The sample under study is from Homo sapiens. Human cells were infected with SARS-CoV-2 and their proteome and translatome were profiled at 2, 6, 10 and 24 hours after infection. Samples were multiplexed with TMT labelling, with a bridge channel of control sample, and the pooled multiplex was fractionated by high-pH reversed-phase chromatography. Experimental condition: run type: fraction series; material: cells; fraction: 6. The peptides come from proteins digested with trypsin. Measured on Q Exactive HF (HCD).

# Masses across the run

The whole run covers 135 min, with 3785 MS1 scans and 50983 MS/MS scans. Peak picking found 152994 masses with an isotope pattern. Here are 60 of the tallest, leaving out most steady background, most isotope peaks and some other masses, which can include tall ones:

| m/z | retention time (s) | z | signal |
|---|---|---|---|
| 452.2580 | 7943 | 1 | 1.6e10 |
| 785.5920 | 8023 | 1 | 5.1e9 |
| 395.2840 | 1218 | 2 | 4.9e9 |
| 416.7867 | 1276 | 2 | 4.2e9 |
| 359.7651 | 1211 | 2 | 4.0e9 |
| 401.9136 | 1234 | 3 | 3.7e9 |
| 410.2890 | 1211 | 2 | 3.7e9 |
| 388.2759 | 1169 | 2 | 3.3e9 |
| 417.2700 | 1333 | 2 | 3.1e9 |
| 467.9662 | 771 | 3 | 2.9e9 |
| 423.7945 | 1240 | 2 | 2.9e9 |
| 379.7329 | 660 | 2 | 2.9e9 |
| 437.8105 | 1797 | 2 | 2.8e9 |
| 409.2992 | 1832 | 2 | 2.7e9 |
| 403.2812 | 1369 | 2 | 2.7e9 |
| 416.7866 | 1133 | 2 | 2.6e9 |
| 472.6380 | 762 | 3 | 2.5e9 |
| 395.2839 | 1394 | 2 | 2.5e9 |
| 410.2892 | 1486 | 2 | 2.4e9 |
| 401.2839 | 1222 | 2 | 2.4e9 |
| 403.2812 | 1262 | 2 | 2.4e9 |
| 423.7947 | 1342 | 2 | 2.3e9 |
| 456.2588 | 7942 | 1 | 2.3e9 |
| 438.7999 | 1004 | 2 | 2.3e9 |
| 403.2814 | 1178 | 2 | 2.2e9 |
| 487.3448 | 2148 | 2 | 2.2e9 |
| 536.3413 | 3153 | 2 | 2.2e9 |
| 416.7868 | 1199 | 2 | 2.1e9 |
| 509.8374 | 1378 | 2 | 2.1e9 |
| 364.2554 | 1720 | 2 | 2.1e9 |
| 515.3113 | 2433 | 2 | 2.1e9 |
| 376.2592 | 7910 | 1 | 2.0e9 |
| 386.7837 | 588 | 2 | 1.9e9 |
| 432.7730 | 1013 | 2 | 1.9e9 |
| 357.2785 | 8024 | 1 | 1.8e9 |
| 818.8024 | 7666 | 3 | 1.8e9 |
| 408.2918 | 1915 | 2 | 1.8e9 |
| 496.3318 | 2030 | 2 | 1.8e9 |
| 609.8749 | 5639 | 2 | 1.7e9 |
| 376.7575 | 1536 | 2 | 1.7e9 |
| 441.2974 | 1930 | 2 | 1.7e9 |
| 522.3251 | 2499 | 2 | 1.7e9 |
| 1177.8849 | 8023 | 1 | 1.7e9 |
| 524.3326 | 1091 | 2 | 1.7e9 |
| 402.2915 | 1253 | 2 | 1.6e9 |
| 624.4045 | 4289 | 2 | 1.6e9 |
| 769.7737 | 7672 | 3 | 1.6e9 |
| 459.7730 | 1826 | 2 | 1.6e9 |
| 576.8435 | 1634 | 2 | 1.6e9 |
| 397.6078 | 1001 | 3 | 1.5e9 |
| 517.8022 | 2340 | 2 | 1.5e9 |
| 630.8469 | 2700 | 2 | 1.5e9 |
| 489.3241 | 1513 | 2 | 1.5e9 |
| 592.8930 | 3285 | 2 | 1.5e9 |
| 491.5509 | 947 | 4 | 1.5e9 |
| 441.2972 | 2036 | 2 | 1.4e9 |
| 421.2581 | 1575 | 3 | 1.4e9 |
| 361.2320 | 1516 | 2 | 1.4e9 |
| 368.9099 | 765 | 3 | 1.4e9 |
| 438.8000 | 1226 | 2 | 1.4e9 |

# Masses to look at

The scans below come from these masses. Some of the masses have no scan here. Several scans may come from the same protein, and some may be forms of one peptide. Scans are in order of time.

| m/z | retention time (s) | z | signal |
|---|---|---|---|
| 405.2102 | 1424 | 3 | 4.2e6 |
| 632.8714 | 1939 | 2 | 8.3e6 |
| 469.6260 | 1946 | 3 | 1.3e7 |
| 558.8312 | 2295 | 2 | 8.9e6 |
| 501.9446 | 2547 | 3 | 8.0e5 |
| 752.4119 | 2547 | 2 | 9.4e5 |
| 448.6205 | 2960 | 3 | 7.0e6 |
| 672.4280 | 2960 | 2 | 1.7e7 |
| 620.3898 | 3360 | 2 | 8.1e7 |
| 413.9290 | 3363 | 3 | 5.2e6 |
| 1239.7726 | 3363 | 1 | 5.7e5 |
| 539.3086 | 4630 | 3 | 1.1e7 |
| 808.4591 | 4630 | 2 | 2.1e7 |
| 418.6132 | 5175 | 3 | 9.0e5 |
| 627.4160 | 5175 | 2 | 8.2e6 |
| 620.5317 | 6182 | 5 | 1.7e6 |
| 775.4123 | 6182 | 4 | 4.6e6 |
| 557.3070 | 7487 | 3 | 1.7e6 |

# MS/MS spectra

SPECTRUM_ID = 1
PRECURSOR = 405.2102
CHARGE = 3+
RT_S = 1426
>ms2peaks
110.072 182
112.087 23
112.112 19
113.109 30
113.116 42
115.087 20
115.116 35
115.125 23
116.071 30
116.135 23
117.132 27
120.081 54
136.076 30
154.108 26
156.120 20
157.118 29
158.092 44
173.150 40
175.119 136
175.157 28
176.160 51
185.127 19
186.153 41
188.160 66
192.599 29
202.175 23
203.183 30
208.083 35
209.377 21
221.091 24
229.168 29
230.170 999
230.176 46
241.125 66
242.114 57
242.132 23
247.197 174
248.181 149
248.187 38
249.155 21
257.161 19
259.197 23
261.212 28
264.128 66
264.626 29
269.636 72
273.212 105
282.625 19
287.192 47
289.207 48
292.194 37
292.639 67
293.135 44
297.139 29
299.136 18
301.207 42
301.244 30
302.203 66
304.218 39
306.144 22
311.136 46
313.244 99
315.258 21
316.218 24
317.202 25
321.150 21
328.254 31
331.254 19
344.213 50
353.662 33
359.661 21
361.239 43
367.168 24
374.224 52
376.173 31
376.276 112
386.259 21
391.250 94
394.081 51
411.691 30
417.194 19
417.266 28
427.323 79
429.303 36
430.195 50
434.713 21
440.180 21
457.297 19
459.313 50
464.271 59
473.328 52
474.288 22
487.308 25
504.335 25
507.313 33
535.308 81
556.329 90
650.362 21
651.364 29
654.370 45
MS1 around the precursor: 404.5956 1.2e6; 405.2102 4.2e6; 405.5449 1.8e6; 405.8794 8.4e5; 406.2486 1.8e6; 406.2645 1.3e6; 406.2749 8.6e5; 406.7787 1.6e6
Candidate: no reliable match

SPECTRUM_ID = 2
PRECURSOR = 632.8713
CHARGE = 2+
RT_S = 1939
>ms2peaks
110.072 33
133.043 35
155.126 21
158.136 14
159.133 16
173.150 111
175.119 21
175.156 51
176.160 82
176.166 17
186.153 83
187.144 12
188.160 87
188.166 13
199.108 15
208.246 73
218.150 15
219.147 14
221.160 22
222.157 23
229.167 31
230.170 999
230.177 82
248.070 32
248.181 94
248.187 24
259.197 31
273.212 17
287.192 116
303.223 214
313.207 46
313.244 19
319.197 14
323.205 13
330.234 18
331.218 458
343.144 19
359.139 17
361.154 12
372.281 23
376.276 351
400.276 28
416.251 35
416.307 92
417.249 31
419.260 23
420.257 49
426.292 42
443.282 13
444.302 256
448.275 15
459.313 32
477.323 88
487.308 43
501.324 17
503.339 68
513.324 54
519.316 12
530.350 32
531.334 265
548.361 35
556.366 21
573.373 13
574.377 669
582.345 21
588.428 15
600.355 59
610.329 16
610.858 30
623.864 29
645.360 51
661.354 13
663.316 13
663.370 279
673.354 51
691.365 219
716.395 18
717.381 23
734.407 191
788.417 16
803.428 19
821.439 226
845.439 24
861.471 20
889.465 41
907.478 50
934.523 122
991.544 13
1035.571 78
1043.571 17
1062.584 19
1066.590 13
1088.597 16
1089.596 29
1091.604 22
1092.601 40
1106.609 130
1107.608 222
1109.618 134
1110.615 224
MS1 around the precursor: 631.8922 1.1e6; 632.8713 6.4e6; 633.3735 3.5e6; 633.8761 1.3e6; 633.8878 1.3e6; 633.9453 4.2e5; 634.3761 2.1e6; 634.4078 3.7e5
Candidate: [TMT6plex]-TLSC[Carbamidomethyl]PTK[TMT6plex] - 99%
Source protein: Protein O-glucosyltransferase 3 (POGLUT3, Q7Z4H8)
Ions assigned: Imm-C(cam) 133.043; internal-PT 199.108; whole tag 230.170; internal-SC[Carbamidomethyl] 248.070; a1 303.223; b1 331.218; internal-LSC[Carbamidomethyl]-H2O 343.144; internal-C[Carbamidomethyl]PT 359.139; internal-LSC[Carbamidomethyl] 361.154; y1 376.276; a2 416.307; b2-H2O 426.292; b2 444.302; y2-H2O 459.313; y2 477.323; a3 503.339; b3-H2O 513.324; b3 531.334; y3-H2O 556.366; y3 574.377; parent-H2O^2+ 623.864; a4 663.370; b4-H2O 673.354; b4 691.365; y4-H2O 716.395; y4-NH3 717.381; y4 734.407; b5 788.417; y5-H2O 803.428; y5 821.439; a6 861.471; b6 889.465; y6 934.523

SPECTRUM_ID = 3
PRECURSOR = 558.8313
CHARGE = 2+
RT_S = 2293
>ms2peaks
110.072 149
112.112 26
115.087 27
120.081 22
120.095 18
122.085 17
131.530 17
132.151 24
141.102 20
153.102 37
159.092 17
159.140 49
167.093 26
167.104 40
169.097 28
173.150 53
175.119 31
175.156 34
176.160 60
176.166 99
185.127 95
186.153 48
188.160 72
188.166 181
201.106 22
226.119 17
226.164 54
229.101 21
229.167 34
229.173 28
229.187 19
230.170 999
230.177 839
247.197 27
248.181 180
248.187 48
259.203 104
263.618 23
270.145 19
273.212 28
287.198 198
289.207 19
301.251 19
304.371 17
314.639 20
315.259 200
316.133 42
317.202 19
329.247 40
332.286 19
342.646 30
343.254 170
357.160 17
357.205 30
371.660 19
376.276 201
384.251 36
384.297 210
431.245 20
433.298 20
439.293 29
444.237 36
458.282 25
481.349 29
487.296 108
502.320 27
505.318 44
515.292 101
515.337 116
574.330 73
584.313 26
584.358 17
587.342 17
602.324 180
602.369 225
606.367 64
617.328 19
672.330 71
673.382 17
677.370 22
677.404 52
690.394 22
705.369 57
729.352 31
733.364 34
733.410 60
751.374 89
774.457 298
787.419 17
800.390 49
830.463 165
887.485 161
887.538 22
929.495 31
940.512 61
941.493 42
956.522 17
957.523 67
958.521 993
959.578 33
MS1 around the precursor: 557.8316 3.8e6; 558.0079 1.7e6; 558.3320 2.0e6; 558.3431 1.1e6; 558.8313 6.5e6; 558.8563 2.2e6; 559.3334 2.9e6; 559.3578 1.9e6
Candidate: no reliable match

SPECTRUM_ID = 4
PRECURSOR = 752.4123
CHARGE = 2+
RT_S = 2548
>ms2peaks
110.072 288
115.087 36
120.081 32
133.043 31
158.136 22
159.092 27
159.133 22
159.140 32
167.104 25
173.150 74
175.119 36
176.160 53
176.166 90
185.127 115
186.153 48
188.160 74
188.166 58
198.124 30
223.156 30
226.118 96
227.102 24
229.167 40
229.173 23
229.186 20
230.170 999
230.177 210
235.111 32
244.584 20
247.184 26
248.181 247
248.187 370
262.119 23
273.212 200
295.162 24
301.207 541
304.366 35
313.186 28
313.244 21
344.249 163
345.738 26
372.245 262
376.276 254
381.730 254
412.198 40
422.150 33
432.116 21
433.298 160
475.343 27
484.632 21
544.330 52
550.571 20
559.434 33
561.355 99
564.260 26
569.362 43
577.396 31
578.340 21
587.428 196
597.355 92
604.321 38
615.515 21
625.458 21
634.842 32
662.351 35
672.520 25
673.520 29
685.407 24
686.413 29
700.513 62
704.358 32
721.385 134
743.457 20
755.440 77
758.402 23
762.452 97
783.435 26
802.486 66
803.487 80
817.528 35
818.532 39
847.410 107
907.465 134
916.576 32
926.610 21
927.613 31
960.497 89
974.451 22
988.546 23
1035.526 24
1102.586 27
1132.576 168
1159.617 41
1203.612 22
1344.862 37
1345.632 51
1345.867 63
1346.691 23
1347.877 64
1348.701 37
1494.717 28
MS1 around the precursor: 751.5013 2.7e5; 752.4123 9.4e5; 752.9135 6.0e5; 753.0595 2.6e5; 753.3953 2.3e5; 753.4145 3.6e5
Candidate: [TMT6plex]-AAPQWC[Carbamidomethyl]QGK[TMT6plex] - 99%
Source protein: Myc box-dependent-interacting protein 1 (BIN1, O00499)
Ions assigned: Imm-C(cam) 133.043; Imm-W 159.092; whole tag 230.170; a1 273.212; b1 301.207; a2 344.249; b2 372.245; y1 376.276; internal-PQW 412.198; y2 433.298; y3-NH3 544.330; y3 561.355; a4 569.362; b4 597.355; y4-NH3 704.358; y4 721.385; a5 755.440; b5 783.435; y5 907.465; y6 1035.526; y7 1132.576; y8 1203.612

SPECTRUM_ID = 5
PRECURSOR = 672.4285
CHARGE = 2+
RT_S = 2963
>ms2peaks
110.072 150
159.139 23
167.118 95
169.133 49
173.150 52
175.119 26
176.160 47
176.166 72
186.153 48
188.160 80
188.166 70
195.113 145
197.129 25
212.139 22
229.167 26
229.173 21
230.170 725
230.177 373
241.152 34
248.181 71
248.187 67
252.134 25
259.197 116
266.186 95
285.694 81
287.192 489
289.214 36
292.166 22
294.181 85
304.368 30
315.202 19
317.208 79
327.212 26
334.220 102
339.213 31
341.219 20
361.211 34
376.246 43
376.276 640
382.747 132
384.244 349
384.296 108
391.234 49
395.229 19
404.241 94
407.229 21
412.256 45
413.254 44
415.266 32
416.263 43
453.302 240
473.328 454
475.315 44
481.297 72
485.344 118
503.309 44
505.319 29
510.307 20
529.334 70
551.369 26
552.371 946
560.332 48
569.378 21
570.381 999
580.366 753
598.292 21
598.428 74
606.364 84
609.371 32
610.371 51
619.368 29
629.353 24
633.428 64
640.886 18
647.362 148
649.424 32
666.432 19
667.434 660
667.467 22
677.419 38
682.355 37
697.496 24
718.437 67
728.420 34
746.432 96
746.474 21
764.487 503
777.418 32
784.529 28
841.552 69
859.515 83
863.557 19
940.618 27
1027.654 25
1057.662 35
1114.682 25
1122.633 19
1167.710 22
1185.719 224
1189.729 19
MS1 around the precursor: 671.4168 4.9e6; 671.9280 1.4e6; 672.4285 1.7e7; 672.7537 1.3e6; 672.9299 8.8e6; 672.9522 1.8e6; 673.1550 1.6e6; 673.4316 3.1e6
Candidate: [TMT6plex]-GPPVPPPPK[TMT6plex] - 99%
Source protein: Myc box-dependent-interacting protein 1 (BIN1, O00499)
Ions assigned: internal-PP-CO 167.118; internal-PV-CO 169.133; internal-PP 195.113; internal-PV 197.129; whole tag 230.170; a1 259.197; b1 287.192; internal-PPP 292.166; internal-PPV 294.181; y4^2+ 334.220; y1 376.276; y5^2+ 382.747; b2 384.244; internal-PPVP 391.234; a3 453.302; y2 473.328; b3 481.297; y8^2+ 529.334; y3-H2O 552.371; y3 570.381; b4 580.366; y4-H2O 649.424; y4 667.434; b5 677.419; y5 764.487; y6 863.557; y8 1057.662

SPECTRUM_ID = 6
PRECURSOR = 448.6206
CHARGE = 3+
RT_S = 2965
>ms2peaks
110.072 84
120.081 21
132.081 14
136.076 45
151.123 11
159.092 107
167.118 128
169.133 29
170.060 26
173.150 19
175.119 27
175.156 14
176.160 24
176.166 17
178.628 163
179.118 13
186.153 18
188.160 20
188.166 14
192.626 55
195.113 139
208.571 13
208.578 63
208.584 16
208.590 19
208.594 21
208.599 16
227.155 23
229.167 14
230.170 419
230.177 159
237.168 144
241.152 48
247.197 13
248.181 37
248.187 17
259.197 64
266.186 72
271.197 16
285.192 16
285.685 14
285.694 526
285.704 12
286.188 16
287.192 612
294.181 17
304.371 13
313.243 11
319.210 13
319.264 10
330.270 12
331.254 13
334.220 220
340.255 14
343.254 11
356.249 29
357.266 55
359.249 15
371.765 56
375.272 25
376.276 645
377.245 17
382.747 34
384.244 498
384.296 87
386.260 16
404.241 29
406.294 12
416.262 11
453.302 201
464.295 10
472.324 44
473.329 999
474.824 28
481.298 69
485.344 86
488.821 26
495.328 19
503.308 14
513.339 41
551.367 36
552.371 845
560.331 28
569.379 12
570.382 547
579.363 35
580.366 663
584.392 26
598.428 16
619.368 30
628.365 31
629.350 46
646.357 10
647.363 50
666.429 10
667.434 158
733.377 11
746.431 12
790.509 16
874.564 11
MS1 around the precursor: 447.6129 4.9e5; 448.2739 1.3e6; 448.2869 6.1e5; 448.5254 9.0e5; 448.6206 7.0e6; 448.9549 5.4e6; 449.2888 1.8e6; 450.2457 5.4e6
The same neutral mass as scan 5, in a different charge state and at about the same time. Shared peaks include scan 5's b3, b4, y1, y2, y3, y4, y4^2+ and y5^2+.
Candidate: [TMT6plex]-GPPVPPPPK[TMT6plex] - 99%
Source protein: Myc box-dependent-interacting protein 1 (BIN1, O00499)
Ions assigned: internal-PP-CO 167.118; internal-PP 195.113; whole tag 230.170; y2^2+ 237.168; a1 259.197; y3^2+ 285.694; b1 287.192; internal-PPV 294.181; y4^2+ 334.220; a2 356.249; y1-NH3 359.249; y1 376.276; y5^2+ 382.747; b2 384.244; a3 453.302; y2 473.329; b3 481.298; y3-H2O 552.371; y3 570.382; b4 580.366; y4 667.434

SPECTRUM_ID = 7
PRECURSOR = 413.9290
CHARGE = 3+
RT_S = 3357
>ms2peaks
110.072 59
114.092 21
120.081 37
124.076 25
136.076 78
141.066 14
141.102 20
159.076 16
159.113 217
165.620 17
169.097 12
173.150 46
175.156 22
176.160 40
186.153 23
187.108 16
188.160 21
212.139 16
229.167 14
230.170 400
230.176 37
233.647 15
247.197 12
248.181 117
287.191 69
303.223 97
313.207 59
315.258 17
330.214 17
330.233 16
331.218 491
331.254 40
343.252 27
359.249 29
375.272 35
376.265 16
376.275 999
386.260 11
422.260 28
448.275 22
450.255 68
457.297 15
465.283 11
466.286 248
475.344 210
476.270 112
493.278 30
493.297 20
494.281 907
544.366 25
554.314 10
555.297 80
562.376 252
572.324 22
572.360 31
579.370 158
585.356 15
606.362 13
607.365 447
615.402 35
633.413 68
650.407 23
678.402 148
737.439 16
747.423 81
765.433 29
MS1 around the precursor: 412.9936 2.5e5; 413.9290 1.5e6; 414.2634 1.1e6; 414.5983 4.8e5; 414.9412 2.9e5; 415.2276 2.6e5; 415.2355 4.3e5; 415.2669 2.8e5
Candidate: [TMT6plex]-TYLASVK[TMT6plex] - 99%
Source protein: Myc box-dependent-interacting protein 1 (BIN1, O00499)
Ions assigned: Imm-Y 136.076; internal-AS-H2O 141.066; internal-AS 159.076; internal-SV-CO 159.113; internal-SV-H2O 169.097; internal-SV 187.108; whole tag 230.170; a1 303.223; b1 331.218; y1-NH3 359.249; y1 376.275; a2 466.286; y2 475.344; b2-H2O 476.270; b2 494.281; y3-H2O 544.366; y3 562.376; a3 579.370; b3 607.365; y4-H2O 615.402; y4 633.413; a4 650.407; b4 678.402; a5 737.439; b5-H2O 747.423; b5 765.433

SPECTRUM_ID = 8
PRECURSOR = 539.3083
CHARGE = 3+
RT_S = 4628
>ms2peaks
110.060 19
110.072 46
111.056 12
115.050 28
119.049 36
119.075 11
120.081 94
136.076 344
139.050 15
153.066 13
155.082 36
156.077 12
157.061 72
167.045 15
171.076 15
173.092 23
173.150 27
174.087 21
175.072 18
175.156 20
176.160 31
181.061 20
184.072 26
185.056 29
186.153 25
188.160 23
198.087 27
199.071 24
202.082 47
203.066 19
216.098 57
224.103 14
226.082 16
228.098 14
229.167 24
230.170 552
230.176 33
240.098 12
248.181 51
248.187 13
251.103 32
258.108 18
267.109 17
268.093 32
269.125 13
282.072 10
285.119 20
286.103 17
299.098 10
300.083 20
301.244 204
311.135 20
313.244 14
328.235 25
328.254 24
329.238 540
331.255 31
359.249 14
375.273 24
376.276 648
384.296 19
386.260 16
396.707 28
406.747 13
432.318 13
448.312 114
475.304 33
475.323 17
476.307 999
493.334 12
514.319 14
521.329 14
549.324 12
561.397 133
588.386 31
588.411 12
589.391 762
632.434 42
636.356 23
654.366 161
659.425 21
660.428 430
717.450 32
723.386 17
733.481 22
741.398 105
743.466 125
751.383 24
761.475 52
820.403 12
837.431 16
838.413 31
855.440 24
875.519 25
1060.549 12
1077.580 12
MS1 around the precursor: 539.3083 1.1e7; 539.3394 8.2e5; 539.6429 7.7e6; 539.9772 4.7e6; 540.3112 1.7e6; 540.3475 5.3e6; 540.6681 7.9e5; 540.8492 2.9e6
Candidate: [TMT6plex]-VFLATNSDYK[TMT6plex] - 99%
Source protein: Cytosolic purine 5'-nucleotidase (NT5C2, P49902)
Ions assigned: Imm-F 120.081; Imm-Y 136.076; internal-AT-H2O 155.082; internal-AT 173.092; internal-NS-CO 174.087; internal-SD-CO 175.072; internal-NS-H2O 184.072; internal-SD-H2O 185.056; internal-TN-H2O 198.087; internal-NS 202.082; internal-SD 203.066; internal-TN 216.098; whole tag 230.170; a1 301.244; b1 329.238; y1-NH3 359.249; y1 376.276; a2 448.312; b2 476.307; y2-H2O 521.329; a3 561.397; b3 589.391; a4 632.434; y3-H2O 636.356; y3 654.366; b4 660.428; y4-H2O 723.386; a5 733.481; y4 741.398; b5-H2O 743.466; b5 761.475; y5-H2O 837.431; y5-NH3 838.413; y5 855.440; b6 875.519; b8-NH3 1060.549; b8 1077.580

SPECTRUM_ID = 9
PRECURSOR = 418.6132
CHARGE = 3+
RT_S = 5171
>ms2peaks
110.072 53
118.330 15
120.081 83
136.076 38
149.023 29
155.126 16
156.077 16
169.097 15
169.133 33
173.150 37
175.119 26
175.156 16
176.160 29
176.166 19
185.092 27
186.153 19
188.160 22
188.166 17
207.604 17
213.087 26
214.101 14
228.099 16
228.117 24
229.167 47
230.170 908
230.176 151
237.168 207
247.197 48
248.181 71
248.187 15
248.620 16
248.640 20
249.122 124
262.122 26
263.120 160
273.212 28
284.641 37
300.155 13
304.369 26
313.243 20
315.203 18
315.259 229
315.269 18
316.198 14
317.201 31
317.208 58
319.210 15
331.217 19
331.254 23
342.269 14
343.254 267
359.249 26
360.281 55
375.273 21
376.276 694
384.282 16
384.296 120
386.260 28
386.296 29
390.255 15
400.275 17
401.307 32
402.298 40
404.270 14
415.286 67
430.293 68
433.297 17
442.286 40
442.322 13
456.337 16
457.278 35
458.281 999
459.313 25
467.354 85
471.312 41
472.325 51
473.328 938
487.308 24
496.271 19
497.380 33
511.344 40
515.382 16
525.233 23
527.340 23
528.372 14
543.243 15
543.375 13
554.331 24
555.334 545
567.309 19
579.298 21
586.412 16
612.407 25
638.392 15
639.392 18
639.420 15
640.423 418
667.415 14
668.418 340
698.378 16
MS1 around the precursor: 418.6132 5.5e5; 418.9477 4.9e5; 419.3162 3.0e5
Candidate: [TMT6plex]-IDPLLPK[TMT6plex] - 95%
Source protein: Large ribosomal subunit protein uL1m (MRPL1, Q9BYD6)
Ions assigned: internal-DP-CO 185.092; internal-DP 213.087; whole tag 230.170; y2^2+ 237.168; a1 315.259; b1 343.254; y1-NH3 359.249; y1 376.276; b2 458.281; y2 473.328; a3 527.340; b3 555.334; y3 586.412; a4 640.423; b4 668.418

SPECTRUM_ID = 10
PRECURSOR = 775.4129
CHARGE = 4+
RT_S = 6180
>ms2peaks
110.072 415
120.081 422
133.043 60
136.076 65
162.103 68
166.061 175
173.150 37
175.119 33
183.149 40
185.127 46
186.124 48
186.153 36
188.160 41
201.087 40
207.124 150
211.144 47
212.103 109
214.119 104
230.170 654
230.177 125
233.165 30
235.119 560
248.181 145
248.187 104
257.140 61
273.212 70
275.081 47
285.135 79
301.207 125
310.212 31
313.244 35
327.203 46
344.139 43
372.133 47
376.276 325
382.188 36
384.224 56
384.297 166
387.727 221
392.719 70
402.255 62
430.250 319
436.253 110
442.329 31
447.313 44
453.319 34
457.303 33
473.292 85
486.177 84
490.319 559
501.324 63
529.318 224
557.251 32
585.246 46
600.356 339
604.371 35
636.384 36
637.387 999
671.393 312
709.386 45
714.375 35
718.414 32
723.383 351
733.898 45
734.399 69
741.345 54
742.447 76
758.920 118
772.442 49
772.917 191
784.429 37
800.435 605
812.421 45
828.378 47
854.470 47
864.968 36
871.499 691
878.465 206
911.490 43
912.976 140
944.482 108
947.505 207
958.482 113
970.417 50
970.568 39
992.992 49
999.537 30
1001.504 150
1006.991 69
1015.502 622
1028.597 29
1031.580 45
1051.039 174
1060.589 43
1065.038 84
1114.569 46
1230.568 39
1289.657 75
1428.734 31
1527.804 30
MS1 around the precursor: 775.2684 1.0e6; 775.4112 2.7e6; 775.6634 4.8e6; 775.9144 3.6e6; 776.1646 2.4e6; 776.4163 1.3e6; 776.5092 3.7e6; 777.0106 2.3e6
Candidate: [TMT6plex]-AEVAAEFLNDRVPNC[Carbamidomethyl]NVVPHFNK[TMT6plex] - 99%
Source protein: NEDD8-activating enzyme E1 catalytic subunit (UBA3, Q8TBC4)
Ions assigned: Imm-H 110.072; Imm-F 120.081; Imm-C(cam) 133.043; internal-NV-CO 186.124; internal-AE 201.087; internal-PH-CO 207.124; internal-PN 212.103; internal-NV 214.119; whole tag 230.170; internal-PH 235.119; internal-HF-CO 257.140; a1 273.212; internal-NC[Carbamidomethyl] 275.081; internal-HF 285.135; b1 301.207; internal-PNC[Carbamidomethyl] 372.133; y1 376.276; internal-PHF 382.188; y4^2+ 387.727; a2 402.255; b2 430.250; y5^2+ 436.253; y2-NH3 473.292; internal-PNC[Carbamidomethyl]N 486.177; y2 490.319; a3 501.324; b3 529.318; internal-PNC[Carbamidomethyl]NV 585.246; b4 600.356; y3 637.387; b5 671.393; b11-H2O^2+ 714.375; b11^2+ 723.383; a6 772.442; b12^2+ 772.917; b6 800.435; y5-NH3 854.470; y5 871.499; b14^2+ 878.465; b7 947.505; b15^2+ 958.482; y6 970.568; b16-NH3^2+ 1006.991; b16^2+ 1015.502; b8 1060.589; b17^2+ 1065.038; b18^2+ 1114.569; b10 1289.657; b11-NH3 1428.734; b12-NH3 1527.804

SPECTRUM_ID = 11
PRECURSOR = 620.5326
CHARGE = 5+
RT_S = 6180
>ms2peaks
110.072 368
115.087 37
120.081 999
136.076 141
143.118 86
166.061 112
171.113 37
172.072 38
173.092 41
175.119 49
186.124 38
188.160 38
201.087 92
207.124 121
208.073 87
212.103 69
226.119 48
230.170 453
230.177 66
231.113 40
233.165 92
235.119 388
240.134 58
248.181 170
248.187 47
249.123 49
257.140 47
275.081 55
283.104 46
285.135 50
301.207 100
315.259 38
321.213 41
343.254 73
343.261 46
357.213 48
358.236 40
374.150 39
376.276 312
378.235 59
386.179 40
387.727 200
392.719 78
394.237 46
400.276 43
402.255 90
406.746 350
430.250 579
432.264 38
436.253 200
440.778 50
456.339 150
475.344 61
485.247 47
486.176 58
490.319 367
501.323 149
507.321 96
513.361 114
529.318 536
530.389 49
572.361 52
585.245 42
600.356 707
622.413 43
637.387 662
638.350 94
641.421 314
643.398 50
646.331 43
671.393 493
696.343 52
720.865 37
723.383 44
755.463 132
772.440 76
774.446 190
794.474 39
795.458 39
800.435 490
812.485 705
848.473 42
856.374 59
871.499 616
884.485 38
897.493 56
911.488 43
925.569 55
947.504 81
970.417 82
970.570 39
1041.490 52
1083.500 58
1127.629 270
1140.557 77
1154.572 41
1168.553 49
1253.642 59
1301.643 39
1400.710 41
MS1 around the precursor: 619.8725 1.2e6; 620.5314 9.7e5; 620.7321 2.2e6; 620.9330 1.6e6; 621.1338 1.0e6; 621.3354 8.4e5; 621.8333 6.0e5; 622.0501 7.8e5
Same neutral mass as scan 10, at another charge and at about the same time. Recurring here: scan 10's b11^2+, y1, y2, y3, y4^2+, y5, y5^2+ and y6.
Candidate: [TMT6plex]-AEVAAEFLNDRVPNC[Carbamidomethyl]NVVPHFNK[TMT6plex] - 99%
Source protein: NEDD8-activating enzyme E1 catalytic subunit (UBA3, Q8TBC4)
Ions assigned: Imm-H 110.072; Imm-F 120.081; internal-VA-CO 143.118; internal-VA 171.113; internal-AE-CO 173.092; internal-AE 201.087; internal-PH-CO 207.124; internal-PN 212.103; whole tag 230.170; internal-PH 235.119; internal-HF-CO 257.140; internal-NC[Carbamidomethyl] 275.081; internal-HF 285.135; b1 301.207; y7^3+ 357.213; internal-C[Carbamidomethyl]NV 374.150; y1 376.276; internal-NDR 386.179; y4^2+ 387.727; a2 402.255; b2 430.250; y5^2+ 436.253; internal-NDRV 485.247; internal-PNC[Carbamidomethyl]N 486.176; y2 490.319; a3 501.323; b3 529.318; a4 572.361; internal-PNC[Carbamidomethyl]NV 585.245; b4 600.356; y3 637.387; a5 643.398; b5 671.393; y10-NH3^2+ 720.865; b11^2+ 723.383; a6 772.440; y4 774.446; b6 800.435; y5 871.499; b7 947.504; y6 970.570

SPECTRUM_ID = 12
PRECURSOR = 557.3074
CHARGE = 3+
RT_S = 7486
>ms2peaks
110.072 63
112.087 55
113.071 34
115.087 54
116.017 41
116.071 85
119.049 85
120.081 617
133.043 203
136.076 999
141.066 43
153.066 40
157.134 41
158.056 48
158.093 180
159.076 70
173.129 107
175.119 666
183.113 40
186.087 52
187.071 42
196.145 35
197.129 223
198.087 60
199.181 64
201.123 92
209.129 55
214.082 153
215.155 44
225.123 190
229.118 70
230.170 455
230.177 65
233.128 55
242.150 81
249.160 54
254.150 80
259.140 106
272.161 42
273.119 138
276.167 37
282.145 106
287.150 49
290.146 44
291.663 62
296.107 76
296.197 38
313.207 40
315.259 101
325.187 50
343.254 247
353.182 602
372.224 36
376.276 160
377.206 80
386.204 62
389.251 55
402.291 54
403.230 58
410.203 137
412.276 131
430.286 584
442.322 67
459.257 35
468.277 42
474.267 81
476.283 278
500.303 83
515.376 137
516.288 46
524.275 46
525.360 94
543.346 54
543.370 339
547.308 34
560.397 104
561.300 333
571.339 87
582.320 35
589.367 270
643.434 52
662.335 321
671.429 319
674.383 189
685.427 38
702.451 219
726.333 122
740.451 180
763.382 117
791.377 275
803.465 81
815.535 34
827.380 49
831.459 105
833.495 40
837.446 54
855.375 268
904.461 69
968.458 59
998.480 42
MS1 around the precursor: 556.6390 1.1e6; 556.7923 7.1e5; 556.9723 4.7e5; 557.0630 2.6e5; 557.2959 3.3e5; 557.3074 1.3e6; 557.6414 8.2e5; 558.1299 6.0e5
Candidate: [TMT6plex]-M[Oxidation]FSDEILLSLTR - 99%
Source protein: Protein O-glucosyltransferase 3 (POGLUT3, Q7Z4H8)
Ions assigned: Imm-R-NH3 112.087; Imm-F 120.081; y1-NH3 158.093; y1 175.119; whole tag 230.170; y2-NH3 259.140; y2 276.167; y3-NH3 372.224; b1 377.206; y3 389.251; y4-NH3 459.257; y4 476.283; b2 524.275; b3-CH4SO 547.308; y5 589.367; b4-CH4SO 662.335; y6-NH3 685.427; y6 702.451; b4 726.333; b5-CH4SO 791.377; y7 815.535; a5 827.380; b5 855.375; b6-CH4SO 904.461; b6 968.458

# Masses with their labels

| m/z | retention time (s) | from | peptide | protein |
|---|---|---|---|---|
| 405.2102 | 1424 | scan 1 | unknown | - |
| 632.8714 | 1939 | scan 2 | [TMT6plex]-TLSC[Carbamidomethyl]PTK[TMT6plex] | POGLUT3 |
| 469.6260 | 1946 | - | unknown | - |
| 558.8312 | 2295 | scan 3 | unknown | - |
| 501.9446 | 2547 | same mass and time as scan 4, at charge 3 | [TMT6plex]-AAPQWC[Carbamidomethyl]QGK[TMT6plex] | BIN1 |
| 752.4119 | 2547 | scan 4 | [TMT6plex]-AAPQWC[Carbamidomethyl]QGK[TMT6plex] | BIN1 |
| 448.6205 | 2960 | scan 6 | [TMT6plex]-GPPVPPPPK[TMT6plex] | BIN1 |
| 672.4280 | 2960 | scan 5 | [TMT6plex]-GPPVPPPPK[TMT6plex] | BIN1 |
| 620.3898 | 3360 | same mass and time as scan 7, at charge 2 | [TMT6plex]-TYLASVK[TMT6plex] | BIN1 |
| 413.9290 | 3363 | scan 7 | [TMT6plex]-TYLASVK[TMT6plex] | BIN1 |
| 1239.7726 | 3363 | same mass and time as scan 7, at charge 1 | [TMT6plex]-TYLASVK[TMT6plex] | BIN1 |
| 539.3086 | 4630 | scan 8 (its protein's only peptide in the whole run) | [TMT6plex]-VFLATNSDYK[TMT6plex] | NT5C2 (rests on one peptide) |
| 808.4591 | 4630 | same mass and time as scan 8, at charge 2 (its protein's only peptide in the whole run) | [TMT6plex]-VFLATNSDYK[TMT6plex] | NT5C2 (rests on one peptide) |
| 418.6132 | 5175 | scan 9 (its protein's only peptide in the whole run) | [TMT6plex]-IDPLLPK[TMT6plex] | MRPL1 (rests on one peptide) |
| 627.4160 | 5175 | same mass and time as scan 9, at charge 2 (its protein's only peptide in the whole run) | [TMT6plex]-IDPLLPK[TMT6plex] | MRPL1 (rests on one peptide) |
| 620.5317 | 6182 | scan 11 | [TMT6plex]-AEVAAEFLNDRVPNC[Carbamidomethyl]NVVPHFNK[TMT6plex] | UBA3 |
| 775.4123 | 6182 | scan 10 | [TMT6plex]-AEVAAEFLNDRVPNC[Carbamidomethyl]NVVPHFNK[TMT6plex] | UBA3 |
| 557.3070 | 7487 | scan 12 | [TMT6plex]-M[Oxidation]FSDEILLSLTR | POGLUT3 |

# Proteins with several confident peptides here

- Scans 2 and 12: 2 peptides of Protein O-glucosyltransferase 3 (POGLUT3, Q7Z4H8). These scans cover residues 153-159 and 216-227 of its 507 residues.
- Scans 4, 5, 6 and 7: 3 peptides of Myc box-dependent-interacting protein 1 (BIN1, O00499). These scans cover residues 67-73, 181-189 and 338-346 of its 593 residues.